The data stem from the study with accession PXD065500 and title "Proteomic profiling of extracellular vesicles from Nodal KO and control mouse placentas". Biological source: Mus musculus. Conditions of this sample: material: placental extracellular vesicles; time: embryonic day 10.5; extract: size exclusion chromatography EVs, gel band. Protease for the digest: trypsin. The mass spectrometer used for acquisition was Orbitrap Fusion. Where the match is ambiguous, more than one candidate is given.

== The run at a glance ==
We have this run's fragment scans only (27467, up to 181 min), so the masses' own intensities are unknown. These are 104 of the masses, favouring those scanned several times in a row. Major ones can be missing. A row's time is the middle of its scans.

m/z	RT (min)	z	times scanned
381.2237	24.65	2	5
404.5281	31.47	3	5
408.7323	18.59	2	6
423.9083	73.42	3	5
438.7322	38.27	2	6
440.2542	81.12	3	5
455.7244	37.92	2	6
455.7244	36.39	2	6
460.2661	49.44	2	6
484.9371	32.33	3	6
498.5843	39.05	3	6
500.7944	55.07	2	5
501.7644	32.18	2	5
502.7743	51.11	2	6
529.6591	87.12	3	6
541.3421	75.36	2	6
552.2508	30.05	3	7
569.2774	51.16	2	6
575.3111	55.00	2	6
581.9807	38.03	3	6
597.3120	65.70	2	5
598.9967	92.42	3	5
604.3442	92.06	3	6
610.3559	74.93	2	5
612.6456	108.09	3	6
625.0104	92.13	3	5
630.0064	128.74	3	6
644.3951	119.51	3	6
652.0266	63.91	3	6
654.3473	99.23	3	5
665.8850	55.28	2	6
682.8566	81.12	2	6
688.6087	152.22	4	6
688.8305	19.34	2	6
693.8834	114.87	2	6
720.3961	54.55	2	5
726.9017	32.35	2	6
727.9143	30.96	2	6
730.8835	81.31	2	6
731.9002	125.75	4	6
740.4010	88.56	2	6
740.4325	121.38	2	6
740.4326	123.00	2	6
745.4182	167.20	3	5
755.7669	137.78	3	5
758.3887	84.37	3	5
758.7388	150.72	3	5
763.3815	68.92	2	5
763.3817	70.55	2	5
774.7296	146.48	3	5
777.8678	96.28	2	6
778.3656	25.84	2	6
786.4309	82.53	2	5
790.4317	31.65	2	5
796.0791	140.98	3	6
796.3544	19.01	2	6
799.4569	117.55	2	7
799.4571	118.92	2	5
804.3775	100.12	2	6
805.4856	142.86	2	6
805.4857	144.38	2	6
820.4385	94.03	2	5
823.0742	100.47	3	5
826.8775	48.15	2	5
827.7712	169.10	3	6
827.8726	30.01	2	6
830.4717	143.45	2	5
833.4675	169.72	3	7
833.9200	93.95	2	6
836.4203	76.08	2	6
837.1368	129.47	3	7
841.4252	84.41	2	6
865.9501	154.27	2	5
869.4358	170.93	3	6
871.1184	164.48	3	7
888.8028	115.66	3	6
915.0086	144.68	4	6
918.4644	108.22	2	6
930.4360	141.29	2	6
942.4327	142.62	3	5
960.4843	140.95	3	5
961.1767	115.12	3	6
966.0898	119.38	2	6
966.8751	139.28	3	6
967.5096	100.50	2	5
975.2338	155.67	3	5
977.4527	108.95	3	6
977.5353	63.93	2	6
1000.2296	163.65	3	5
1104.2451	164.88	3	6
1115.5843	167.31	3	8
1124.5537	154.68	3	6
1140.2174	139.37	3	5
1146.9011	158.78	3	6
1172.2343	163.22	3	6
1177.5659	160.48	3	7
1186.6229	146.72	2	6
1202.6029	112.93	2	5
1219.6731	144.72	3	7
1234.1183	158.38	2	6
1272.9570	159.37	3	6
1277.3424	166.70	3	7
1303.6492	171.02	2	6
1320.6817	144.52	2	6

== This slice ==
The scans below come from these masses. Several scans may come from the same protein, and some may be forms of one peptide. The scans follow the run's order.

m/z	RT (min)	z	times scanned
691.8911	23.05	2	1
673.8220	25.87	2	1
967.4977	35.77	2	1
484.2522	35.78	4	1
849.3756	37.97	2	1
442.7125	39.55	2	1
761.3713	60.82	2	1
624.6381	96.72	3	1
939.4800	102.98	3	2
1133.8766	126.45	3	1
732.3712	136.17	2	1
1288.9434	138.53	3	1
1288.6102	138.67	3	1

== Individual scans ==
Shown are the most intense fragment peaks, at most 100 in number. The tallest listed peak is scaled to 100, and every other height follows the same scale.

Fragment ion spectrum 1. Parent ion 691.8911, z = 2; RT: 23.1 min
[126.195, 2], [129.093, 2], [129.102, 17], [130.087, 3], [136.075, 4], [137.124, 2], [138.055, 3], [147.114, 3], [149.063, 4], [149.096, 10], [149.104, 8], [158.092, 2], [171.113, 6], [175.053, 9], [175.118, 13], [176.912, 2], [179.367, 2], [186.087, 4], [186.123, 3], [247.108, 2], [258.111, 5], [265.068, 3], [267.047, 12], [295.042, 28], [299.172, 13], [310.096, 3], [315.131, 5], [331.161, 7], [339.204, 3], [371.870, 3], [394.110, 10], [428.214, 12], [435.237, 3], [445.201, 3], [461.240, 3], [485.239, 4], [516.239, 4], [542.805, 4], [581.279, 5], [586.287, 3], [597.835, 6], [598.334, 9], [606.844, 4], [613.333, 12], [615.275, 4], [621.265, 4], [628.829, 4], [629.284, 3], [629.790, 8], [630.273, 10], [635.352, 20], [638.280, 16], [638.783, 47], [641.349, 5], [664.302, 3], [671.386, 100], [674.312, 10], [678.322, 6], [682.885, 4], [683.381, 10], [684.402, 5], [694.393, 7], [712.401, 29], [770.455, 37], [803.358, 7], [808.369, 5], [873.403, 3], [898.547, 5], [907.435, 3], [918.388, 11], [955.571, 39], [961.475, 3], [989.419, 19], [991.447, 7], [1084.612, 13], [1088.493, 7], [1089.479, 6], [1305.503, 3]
Interpreted peaks: y_1 +R 175.118; y_4 +QSA 461.240; y_6 +PL 671.386; y_7 +V 770.455; y_8 +K 898.547; y_9 +G 955.571; y_10 +E 1084.612; y_10++ 542.805; y_11++ +Q 606.844; y_12++ +G 635.352; b_2 +LG 171.113; b_3 +Q 299.172; b_4 +E 428.214; b_5 +G 485.239; b_6 +K 613.333; b_7 +V 712.401; y_1-NH3 158.092; y_11-H2O++ 597.835; y_11-NH3++ 598.334; b_7-H2O 694.393; a_7 684.402; parent-H2O++ 682.885; parent-NH3++ 683.381; int(GQ) 186.087; int(GK) 186.123; int(QE) 258.111; int(GQE) 315.131; int(PLQ) 339.204
ID: LGQEGKVPLQSAR 99%

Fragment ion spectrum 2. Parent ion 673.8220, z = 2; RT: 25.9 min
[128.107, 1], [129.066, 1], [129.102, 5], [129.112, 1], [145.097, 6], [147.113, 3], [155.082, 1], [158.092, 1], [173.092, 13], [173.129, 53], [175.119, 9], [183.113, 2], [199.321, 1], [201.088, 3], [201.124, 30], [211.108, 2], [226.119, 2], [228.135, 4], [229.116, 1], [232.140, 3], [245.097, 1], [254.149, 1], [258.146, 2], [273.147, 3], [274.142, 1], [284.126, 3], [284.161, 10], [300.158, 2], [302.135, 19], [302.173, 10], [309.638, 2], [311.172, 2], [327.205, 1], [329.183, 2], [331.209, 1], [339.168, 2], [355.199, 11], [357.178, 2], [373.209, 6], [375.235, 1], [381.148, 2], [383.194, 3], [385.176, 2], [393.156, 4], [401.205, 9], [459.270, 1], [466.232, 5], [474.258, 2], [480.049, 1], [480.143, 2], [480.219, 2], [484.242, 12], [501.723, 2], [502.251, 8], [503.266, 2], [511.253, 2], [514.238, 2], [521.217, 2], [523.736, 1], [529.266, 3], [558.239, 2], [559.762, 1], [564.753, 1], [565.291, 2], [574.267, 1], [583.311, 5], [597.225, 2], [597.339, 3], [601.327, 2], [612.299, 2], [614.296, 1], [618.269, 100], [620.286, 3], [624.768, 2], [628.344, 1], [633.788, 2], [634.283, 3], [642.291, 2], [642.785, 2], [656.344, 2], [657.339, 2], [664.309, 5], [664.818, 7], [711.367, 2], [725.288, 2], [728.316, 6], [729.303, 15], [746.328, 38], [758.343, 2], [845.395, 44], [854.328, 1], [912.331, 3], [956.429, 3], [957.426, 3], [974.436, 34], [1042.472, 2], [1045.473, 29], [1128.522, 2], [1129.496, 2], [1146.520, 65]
Interpreted peaks: y_1 +R 175.119; y_2 +G 232.140; y_3 +C[+58.0055] 393.156; y_4 +Q 521.217; y_5 +P 618.269; y_6 +Q 746.328; y_7 +V 845.395; y_8 +E 974.436; y_9 +A 1045.473; y_10 +T 1146.520; b_2 +TV 201.124; b_3 +T 302.173; b_4 +A 373.209; b_5 +E 502.251; b_6 +V 601.327; y_1-NH3 158.092; y_6-NH3 729.303; y_8-H2O 956.429; y_9-H2O++ 514.238; y_10-H2O 1128.522; y_10-NH3 1129.496; y_11-H2O++ 614.296; b_2-H2O 183.113; b_3-H2O 284.161; b_4-H2O 355.199; b_5-H2O 484.242; b_6-H2O 583.311; b_7-H2O 711.367; a_2 173.129; a_5 474.258; parent-H2O++ 664.818; int(TA-CO) 145.097; int(TA-H2O) 155.082; int(TA) 173.092; int(AE) 201.088; int(EV-H2O) 211.108; int(QP) 226.119; int(VQ) 228.135; int(EV) 229.116; int(TAE-H2O) 284.126; int(AEV) 300.158; int(TAE) 302.135; int(EVQ-H2O) 339.168; int(EVQ) 357.178; int(VTAE) 401.205; imm(R) 129.112; y_8-H2O iso1 957.426
ID: TVTAEVQPQC[+58.0055]GR 90%

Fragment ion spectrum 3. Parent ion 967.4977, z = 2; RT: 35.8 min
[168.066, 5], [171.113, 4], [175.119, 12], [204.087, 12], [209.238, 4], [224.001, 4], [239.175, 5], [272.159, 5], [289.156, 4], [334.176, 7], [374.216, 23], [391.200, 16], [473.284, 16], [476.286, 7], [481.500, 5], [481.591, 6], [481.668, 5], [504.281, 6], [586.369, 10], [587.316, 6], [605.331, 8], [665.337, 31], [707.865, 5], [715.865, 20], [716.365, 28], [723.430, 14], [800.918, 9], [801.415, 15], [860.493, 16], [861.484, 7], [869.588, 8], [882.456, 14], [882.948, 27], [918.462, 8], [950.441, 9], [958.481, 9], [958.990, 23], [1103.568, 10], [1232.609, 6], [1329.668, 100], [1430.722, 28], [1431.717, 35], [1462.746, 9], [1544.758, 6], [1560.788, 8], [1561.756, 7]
Interpreted peaks: y_1 +R 175.119; y_3 +AQ 374.216; y_4 +V 473.284; y_5 +L 586.369; y_6 +H 723.430; y_7 +H 860.493; y_9 +NE 1103.568; y_10 +E 1232.609; y_11 +P 1329.668; y_11++ 665.337; y_12 +T 1430.722; y_12++ 715.865; y_14++ +GI 800.918; y_15++ +Y 882.456; b_2 +VA 171.113; b_3 +Y 334.176; b_4 +G 391.200; b_5 +I 504.281; b_6 +T 605.331; b_14 1560.788; b_6-H2O 587.316; a_5 476.286; parent-H2O++ 958.481; parent-NH3++ 958.990; int(GIT) 272.159; y_12++ iso1 716.365; y_14++ iso1 801.415; y_7 iso1 861.484; y_15++ iso1 882.948; y_12 iso1 1431.717
ID: VAYGITPENEHHLVAQR 99%

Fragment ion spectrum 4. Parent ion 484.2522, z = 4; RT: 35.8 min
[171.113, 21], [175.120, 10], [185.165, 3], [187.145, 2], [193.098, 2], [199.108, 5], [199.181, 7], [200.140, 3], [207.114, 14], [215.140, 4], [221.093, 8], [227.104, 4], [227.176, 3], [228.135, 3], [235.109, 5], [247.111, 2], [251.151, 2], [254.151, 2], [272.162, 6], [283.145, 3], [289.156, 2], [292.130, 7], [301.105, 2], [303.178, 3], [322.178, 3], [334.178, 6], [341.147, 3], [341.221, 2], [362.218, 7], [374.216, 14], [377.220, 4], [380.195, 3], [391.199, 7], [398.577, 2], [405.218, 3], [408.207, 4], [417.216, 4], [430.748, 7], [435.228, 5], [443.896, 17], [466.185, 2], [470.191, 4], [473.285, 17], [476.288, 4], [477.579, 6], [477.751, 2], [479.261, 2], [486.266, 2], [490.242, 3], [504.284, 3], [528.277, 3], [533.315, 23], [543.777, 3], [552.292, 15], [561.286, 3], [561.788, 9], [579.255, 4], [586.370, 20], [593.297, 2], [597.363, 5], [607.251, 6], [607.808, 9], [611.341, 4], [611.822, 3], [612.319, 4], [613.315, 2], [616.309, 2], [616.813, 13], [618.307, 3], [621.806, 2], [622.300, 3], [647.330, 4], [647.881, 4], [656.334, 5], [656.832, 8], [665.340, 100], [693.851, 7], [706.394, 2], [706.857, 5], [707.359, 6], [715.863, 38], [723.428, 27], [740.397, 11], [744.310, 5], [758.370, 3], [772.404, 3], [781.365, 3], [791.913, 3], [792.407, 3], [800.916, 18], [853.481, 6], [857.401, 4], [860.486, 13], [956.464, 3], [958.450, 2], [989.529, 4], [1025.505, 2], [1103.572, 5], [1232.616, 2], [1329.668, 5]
The same neutral mass as scan 3, at another charge and at about the same time. The peaks in common include that scan's y_6, y_7, y_9, y_10, y_11, y_11++, y_12++ and y_14++.
Interpreted peaks: y_1 +R 175.120; y_2 +Q 303.178; y_3 +A 374.216; y_4 +V 473.285; y_5 +L 586.370; y_6 +H 723.428; y_6++ 362.218; y_7 +H 860.486; y_7++ 430.748; y_8 +E 989.529; y_9 +N 1103.572; y_9++ 552.292; y_10 +E 1232.616; y_10++ 616.813; y_11 +P 1329.668; y_11++ 665.340; y_11+++ 443.896; y_12++ +T 715.863; y_12+++ 477.579; y_13++ +I 772.404; y_14++ +G 800.916; y_16+++ +AY 612.319; b_2 +VA 171.113; b_3 +Y 334.178; b_4 +G 391.199; b_5 +I 504.284; y_9-NH3++ 543.777; y_10-H2O++ 607.808; y_11-H2O++ 656.334; y_11-NH3++ 656.832; y_12-H2O++ 706.857; y_14-H2O++ 791.913; y_14-NH3++ 792.407; a_5 476.288; int(IT-CO) 187.145; int(YG-CO) 193.098; int(TP) 199.108; int(AY-CO) 207.114; int(IT) 215.140; int(YG) 221.093; int(PE) 227.104; int(AY) 235.109; int(HL) 251.151; int(GIT-H2O) 254.151; int(GIT) 272.162; int(AYG) 292.130; int(PEN) 341.147; int(AYGI) 405.218; int(YGIT) 435.228; int(PENE) 470.191; int(PENEH) 607.251; int(PENEHH) 744.310; y_12-H2O++ iso1 707.359
ID: VAYGITPENEHHLVAQR 99%

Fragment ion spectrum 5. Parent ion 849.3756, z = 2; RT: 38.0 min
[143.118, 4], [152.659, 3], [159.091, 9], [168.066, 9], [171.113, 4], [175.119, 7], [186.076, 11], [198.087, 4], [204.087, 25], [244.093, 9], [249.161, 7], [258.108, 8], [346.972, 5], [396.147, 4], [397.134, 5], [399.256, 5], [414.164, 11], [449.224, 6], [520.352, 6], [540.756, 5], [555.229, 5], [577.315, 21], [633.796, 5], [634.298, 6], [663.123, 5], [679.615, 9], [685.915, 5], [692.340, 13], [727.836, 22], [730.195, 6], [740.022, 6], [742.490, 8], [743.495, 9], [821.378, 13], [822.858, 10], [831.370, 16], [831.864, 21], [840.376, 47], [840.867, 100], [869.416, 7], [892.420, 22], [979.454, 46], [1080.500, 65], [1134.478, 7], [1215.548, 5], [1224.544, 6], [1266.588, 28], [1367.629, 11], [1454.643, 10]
Interpreted peaks: y_1 +R 175.119; y_3 +C[+58.0055]I 449.224; y_4 +K 577.315; y_5 +D 692.340; y_6 +E 821.378; y_7 +A 892.420; y_8 +S 979.454; y_9 +T 1080.500; y_9++ 540.756; y_10 +W 1266.588; y_10++ 633.796; y_11 +T 1367.629; y_12 +S 1454.643; y_12++ 727.836; b_2 +QD 244.093; b_4-H2O 414.164; parent-H2O++ 840.376; parent-NH3++ 840.867; imm(W) 159.091; y_10++ iso1 634.298
ID: QDSTWTSAEDKC[+58.0055]IR 90%

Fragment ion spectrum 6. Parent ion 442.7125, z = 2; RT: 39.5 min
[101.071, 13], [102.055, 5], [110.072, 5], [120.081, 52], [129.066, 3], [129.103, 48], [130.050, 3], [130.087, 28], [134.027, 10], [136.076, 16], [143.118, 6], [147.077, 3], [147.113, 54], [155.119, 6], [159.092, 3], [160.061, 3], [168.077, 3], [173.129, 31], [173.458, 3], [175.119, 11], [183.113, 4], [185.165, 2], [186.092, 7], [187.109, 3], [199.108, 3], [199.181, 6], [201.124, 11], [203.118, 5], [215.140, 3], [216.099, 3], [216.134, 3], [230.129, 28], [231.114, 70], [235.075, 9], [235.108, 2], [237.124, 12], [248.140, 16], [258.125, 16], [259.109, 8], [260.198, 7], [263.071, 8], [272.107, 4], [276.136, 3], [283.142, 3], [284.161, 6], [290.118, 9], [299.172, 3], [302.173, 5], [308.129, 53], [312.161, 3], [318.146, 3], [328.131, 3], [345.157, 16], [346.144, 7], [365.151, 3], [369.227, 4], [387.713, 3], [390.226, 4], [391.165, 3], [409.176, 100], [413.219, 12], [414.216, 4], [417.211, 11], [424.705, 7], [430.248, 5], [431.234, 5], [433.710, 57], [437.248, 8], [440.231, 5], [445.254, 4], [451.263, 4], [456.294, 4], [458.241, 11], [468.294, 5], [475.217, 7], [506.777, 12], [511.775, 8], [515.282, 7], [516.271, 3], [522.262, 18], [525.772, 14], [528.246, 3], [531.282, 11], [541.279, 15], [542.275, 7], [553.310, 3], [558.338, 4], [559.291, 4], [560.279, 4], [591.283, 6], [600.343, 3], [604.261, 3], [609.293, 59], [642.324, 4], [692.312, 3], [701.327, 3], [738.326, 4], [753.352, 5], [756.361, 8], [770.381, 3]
Interpreted peaks: y_1 +K 147.113; y_2 +C[+58.0055] 308.129; y_3 +T 409.176; y_4 +I 522.262; y_5 +S 609.293; y_6 +F 756.361; b_2 +QF 276.136; y_1-H2O 129.103; y_1-NH3 130.087; y_2-H2O 290.118; y_3-H2O 391.165; y_5-H2O 591.283; b_2-H2O 258.125; b_2-NH3 259.109; b_3-H2O 345.157; b_3-NH3 346.144; b_4-H2O 458.241; b_5-H2O 559.291; b_5-NH3 560.279; a_1 101.071; a_2 248.140; parent-H2O++ 433.710; int(SI-CO) 173.129; int(SI-H2O) 183.113; int(SI) 201.124; int(IT) 215.140; int(TC[+58.0055]-CO) 235.075; int(FS) 235.108; int(TC[+58.0055]) 263.071; int(SIT-H2O) 284.161; int(SIT) 302.173; imm(F) 120.081
ID: QFSITC[+58.0055]K 90%

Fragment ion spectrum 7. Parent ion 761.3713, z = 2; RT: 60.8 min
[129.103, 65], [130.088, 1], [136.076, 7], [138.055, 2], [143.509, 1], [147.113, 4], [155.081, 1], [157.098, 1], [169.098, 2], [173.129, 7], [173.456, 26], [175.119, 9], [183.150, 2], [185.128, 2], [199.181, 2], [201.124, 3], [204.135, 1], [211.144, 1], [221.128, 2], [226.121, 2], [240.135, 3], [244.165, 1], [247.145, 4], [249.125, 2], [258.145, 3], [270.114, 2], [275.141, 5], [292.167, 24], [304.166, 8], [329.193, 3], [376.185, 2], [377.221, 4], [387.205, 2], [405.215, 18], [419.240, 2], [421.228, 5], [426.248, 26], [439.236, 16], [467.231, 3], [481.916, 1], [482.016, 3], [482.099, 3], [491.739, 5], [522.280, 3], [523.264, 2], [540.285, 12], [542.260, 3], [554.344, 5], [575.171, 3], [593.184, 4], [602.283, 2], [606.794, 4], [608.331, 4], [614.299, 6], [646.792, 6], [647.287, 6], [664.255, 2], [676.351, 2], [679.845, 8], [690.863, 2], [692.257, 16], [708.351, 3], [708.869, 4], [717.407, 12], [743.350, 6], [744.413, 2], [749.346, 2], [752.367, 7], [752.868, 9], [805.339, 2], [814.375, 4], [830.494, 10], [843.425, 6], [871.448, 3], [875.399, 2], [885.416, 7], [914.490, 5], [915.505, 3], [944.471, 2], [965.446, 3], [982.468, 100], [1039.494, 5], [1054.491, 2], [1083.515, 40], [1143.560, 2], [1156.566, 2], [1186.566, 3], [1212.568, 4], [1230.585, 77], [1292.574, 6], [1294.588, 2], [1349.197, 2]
Interpreted peaks: y_1 +R 175.119; y_2 +E 304.166; y_3 +Y 467.231; y_4 +F 614.299; y_5 +E 743.350; y_6 +A 814.375; y_7 +A 885.416; y_8 +P 982.468; y_8++ 491.739; y_9 +T 1083.515; y_9++ 542.260; y_10 +F 1230.585; y_11++ +K 679.845; b_2 +YK 292.167; b_3 +F 439.236; b_4 +T 540.285; y_8-NH3 965.446; y_10-H2O 1212.568; y_10-H2O++ 606.794; b_2-NH3 275.141; b_3-H2O 421.228; b_4-H2O 522.280; b_4-NH3 523.264; parent-H2O++ 752.367; parent-NH3++ 752.868; int(PA) 169.098; int(FT-CO) 221.128; int(PAA) 240.135; int(FT) 249.125; int(KFT) 377.221; imm(Y) 136.076
ID: YKFTPAAEFYER 99%

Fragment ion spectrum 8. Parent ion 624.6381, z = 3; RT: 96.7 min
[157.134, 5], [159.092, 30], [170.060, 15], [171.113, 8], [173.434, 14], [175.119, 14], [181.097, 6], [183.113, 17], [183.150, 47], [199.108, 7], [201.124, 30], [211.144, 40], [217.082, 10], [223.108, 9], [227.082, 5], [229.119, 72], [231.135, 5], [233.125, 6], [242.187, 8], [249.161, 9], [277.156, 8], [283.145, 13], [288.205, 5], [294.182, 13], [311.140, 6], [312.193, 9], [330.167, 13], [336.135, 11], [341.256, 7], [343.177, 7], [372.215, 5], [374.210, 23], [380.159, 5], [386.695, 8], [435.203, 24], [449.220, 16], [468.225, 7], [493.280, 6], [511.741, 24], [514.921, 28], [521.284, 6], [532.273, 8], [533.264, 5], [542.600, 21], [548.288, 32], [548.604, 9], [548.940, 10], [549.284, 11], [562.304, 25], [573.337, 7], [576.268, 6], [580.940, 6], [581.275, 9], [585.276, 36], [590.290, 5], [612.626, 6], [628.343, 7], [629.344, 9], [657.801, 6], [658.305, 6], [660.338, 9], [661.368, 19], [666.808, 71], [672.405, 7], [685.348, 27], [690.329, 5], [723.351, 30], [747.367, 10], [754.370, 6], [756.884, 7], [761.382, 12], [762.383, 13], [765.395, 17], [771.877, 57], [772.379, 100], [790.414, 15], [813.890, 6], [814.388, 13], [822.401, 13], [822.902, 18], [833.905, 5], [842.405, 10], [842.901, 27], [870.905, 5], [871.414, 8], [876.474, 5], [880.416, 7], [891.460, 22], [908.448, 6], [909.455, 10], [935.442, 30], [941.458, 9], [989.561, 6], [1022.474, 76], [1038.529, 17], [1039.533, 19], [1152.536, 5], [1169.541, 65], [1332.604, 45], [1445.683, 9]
Interpreted peaks: y_1 +R 175.119; y_2 +C[+58.0055] 336.135; y_3 +V 435.203; y_4 +L 548.288; y_5 +H 685.348; y_5++ 343.177; y_6 +S 772.379; y_6++ 386.695; y_7 +Y 935.442; y_7++ 468.225; y_8 +S 1022.474; y_8++ 511.741; y_9 +F 1169.541; y_9++ 585.276; y_10 +Y 1332.604; y_10++ 666.808; y_11 +L 1445.683; y_11++ 723.351; y_12++ +P 771.877; y_12+++ 514.921; y_13++ +T 822.401; y_13+++ 548.604; b_2 +LD 229.119; b_3 +T 330.167; y_6-H2O 754.370; y_9-H2O++ 576.268; y_10-H2O++ 657.801; y_13-NH3++ 813.890; y_14-H2O++ 870.905; a_2 201.124; int(TP-CO) 171.113; int(TP-H2O) 181.097; int(PL-CO) 183.150; int(TP) 199.108; int(PL) 211.144; int(DT) 217.082; int(LY-CO) 249.161; int(LY) 277.156; int(YF-CO) 283.145; int(TPL-H2O) 294.182; int(YF) 311.140; int(TPL) 312.193; int(PLY) 374.210; int(PLYF) 521.284; y_13+++ iso1 548.940; y_13+++ iso2 549.284; y_10-H2O++ iso1 658.305; y_13++ iso1 822.902; y_14-H2O++ iso1 871.414
ID: LDTPLYFSYSHLVC[+58.0055]R 90%

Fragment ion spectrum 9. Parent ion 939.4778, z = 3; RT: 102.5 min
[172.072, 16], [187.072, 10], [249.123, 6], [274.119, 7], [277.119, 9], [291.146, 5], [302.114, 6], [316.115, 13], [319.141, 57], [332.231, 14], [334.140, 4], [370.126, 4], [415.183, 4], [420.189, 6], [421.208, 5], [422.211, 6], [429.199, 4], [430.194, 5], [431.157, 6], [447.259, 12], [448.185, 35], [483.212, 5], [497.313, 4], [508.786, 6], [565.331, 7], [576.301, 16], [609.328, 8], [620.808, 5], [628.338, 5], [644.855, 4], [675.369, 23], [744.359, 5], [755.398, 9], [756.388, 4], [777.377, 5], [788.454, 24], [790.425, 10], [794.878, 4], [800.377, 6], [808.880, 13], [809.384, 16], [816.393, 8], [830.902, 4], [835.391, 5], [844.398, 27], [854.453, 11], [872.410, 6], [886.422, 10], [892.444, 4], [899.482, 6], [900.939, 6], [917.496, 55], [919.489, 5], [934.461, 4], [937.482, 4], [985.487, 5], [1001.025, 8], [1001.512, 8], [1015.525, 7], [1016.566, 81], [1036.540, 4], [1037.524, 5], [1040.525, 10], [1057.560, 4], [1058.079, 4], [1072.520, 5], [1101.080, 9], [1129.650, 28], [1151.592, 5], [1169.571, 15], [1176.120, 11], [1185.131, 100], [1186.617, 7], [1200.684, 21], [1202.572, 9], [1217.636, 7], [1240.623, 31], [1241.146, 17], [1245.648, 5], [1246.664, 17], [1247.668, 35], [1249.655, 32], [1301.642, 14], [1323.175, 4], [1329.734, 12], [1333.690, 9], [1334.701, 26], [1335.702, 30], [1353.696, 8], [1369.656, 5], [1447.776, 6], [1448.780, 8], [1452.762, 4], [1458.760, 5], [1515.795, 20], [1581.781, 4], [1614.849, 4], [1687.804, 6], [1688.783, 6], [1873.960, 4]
Interpreted peaks: no ion series assigned
ID: unassigned

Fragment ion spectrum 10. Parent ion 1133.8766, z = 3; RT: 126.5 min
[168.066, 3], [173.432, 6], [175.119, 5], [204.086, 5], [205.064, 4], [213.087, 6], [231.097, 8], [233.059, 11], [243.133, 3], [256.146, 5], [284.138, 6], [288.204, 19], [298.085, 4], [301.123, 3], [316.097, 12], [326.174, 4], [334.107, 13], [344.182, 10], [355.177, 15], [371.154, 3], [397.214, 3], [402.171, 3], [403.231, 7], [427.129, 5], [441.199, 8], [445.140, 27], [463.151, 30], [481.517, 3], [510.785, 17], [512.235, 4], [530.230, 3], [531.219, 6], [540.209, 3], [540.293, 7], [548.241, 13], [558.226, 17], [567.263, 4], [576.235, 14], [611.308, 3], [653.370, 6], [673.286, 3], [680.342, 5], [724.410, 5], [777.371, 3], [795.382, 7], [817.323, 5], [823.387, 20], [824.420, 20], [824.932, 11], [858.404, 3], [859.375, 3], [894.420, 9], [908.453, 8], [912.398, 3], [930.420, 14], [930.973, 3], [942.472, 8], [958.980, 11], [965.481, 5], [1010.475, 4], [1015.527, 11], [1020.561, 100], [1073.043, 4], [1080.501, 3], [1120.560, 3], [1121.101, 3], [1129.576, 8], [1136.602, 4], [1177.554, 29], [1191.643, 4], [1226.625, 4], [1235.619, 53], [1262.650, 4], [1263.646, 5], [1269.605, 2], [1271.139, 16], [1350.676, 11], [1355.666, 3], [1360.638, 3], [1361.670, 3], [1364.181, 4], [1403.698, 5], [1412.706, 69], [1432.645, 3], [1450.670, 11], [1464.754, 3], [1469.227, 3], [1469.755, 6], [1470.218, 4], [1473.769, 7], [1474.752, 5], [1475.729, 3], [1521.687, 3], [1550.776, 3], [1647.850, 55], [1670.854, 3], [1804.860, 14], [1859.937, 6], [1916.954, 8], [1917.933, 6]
Interpreted peaks: y_1 +R 175.119; y_2 +L 288.204; y_3 +D 403.231; y_4 +H 540.293; y_5 +L 653.370; y_6 +A 724.410; y_10 1020.561; y_10++ 510.785; y_12 +QD 1263.646; y_13 +S 1350.676; y_15 +SL 1550.776; y_16 +P 1647.850; y_16++ 824.420; y_18 +PD 1859.937; y_19 +G 1916.954; y_19++ 958.980; y_20++ +L 1015.527; y_21++ +D 1073.043; y_22++ +L 1129.576; y_24++ +PD 1235.619; y_25++ +A 1271.139; y_26++ +W 1364.181; y_27++ +P 1412.706; y_28++ +L 1469.227; b_2 +C[+58.0055]A 233.059; b_3 +T 334.107; b_4 +E 463.151; b_5 +L 576.235; b_6 +P 673.286; b_7 +W 859.375; y_22-H2O++ 1120.560; y_24-H2O++ 1226.625; y_26-NH3++ 1355.666; y_27-H2O++ 1403.698; b_3-H2O 316.097; b_4-H2O 445.140; b_5-H2O 558.226; b_8-H2O 912.398; a_2 205.064; a_5 548.241; int(PD) 213.087; int(TE) 231.097; int(EL) 243.133; int(PW-CO) 256.146; int(PW) 284.138; int(PDL) 326.174; int(TEL) 344.182; int(PWA) 355.177; int(APDL) 397.214; int(PDLD) 441.199; int(PWAPD) 567.263; int(PDLDLG) 611.308; int(PWAPDL) 680.342; y_16++ iso1 824.932; y_19 iso1 1917.933
ID: C[+58.0055]ATELPWAPDLDLGPDPSLSQDPGAAALHDLR 90%

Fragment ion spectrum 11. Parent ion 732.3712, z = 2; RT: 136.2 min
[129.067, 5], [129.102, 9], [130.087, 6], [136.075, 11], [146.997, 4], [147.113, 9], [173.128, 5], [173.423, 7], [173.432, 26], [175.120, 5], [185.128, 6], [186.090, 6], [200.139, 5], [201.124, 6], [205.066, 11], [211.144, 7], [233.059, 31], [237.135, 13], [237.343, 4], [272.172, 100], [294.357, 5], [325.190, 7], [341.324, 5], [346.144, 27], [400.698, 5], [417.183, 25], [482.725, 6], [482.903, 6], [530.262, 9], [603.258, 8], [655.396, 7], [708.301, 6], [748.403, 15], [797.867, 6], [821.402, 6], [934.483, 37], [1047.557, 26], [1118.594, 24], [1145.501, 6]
Interpreted peaks: y_1 +R 175.120; y_2 +P 272.172; y_6 748.403; y_7 +W 934.483; y_8 +L 1047.557; y_9 +A 1118.594; b_2 +C[+58.0055]A 233.059; b_3 +I 346.144; b_4 +A 417.183; b_5 +L 530.262; a_2 205.066; int(AI) 185.128
ID: C[+58.0055]AIALWFTLDPR 90%

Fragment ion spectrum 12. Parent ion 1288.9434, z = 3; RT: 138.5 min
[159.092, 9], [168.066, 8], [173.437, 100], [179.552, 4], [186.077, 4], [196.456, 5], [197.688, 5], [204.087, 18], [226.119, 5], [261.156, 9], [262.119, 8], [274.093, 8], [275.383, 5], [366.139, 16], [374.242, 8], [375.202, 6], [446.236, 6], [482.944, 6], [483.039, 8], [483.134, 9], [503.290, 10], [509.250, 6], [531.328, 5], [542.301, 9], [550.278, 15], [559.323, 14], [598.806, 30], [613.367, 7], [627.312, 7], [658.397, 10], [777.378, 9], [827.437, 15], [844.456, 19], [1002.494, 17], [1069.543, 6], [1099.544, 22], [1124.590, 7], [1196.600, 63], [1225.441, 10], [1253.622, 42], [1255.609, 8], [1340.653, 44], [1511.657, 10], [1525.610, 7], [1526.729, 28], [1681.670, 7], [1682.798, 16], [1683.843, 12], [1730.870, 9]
Interpreted peaks: y_2 +NK 261.156; y_3 +L 374.242; y_4 +E 503.290; y_6 +C[+58.0055]I 777.378; y_8 +PQ 1002.494; y_9 +P 1099.544; y_9++ 550.278; y_10 +P 1196.600; y_10++ 598.806; y_11 +G 1253.622; y_11++ 627.312; y_12 +S 1340.653; y_13 +W 1526.729; y_15 +GV 1682.798; b_4 446.236; b_5 +L 559.323; b_6 +V 658.397; b_8 +GE 844.456; b_5-NH3 542.301; b_8-NH3 827.437; b_11-NH3 1124.590; a_5 531.328; int(PQ) 226.119; int(FN) 262.119; int(LFN) 375.202; imm(W) 159.092
ID: ALFNLVGEPSLYC[+58.0055]TSNDGEIGVWSGPPPQC[+58.0055]IELNK with an M+1 precursor 90%

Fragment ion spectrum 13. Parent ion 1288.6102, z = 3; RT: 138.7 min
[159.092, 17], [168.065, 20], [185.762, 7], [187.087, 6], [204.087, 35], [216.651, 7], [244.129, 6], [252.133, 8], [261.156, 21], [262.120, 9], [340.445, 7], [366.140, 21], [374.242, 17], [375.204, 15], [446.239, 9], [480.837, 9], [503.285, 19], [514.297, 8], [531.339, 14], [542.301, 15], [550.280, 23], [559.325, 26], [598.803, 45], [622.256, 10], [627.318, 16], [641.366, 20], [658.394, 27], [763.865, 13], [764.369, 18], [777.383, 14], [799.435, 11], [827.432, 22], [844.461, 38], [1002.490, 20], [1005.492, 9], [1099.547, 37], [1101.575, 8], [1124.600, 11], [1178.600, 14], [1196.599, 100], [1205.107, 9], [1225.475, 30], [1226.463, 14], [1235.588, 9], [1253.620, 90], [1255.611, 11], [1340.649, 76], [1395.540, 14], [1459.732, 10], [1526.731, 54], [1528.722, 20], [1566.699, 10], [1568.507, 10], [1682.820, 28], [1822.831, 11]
Interpreted peaks: y_2 +NK 261.156; y_3 +L 374.242; y_4 +E 503.285; y_6 +C[+58.0055]I 777.383; y_8 +PQ 1002.490; y_9 +P 1099.547; y_9++ 550.280; y_10 +P 1196.599; y_10++ 598.803; y_11 +G 1253.620; y_11++ 627.318; y_12 +S 1340.649; y_13 +W 1526.731; y_13++ 763.865; y_15 +GV 1682.820; b_4 446.239; b_5 +L 559.325; b_6 +V 658.394; b_8 +GE 844.461; y_2-NH3 244.129; y_10-H2O 1178.600; b_5-NH3 542.301; b_6-NH3 641.366; b_8-NH3 827.432; b_11-NH3 1124.600; int(GPP) 252.133; int(FN) 262.120; int(LFN) 375.204; int(PSLYC[+58.0055]) 622.256; imm(W) 159.092; y_13++ iso1 764.369
ID: ALFNLVGEPSLYC[+58.0055]TSNDGEIGVWSGPPPQC[+58.0055]IELNK 90%

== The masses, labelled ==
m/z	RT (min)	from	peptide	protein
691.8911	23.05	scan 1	LGQEGKVPLQSAR	P3h1
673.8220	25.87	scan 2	TVTAEVQPQC[+58.0055]GR	P3h1
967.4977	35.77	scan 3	VAYGITPENEHHLVAQR	Slc6a2
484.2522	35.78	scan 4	VAYGITPENEHHLVAQR	Slc6a2
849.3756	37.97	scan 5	QDSTWTSAEDKC[+58.0055]IR	Cr1l
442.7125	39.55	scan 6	QFSITC[+58.0055]K	Cr1l
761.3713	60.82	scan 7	YKFTPAAEFYER	Slc6a2
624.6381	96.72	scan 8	LDTPLYFSYSHLVC[+58.0055]R	P3h1
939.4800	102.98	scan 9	unknown	-
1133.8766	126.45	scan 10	C[+58.0055]ATELPWAPDLDLGPDPSLSQDPGAAALHDLR	P3h1
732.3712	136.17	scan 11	C[+58.0055]AIALWFTLDPR	P3h1
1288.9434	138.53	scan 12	ALFNLVGEPSLYC[+58.0055]TSNDGEIGVWSGPPPQC[+58.0055]IELNK with an M+1 precursor	Cr1l
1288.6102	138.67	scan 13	ALFNLVGEPSLYC[+58.0055]TSNDGEIGVWSGPPPQC[+58.0055]IELNK	Cr1l

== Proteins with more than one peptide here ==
- Scans 1, 2, 8, 10 and 11: 5 peptides of Prolyl 3-hydroxylase 1 (P3h1, Q3V1T4). These scans cover residues 80-111, 527-539, 558-572, 639-650 and 673-684 of its 739 residues.
- Scans 3, 4 and 7: 2 peptides of Sodium-dependent noradrenaline transporter (Slc6a2, O55192). These scans cover residues 205-216 and 588-604 of its 617 residues.
- Scans 5, 6, 12 and 13: 3 peptides of Complement component receptor 1-like protein (Cr1l, Q64735). These scans cover residues 123-143 and 245-279 of its 483 residues.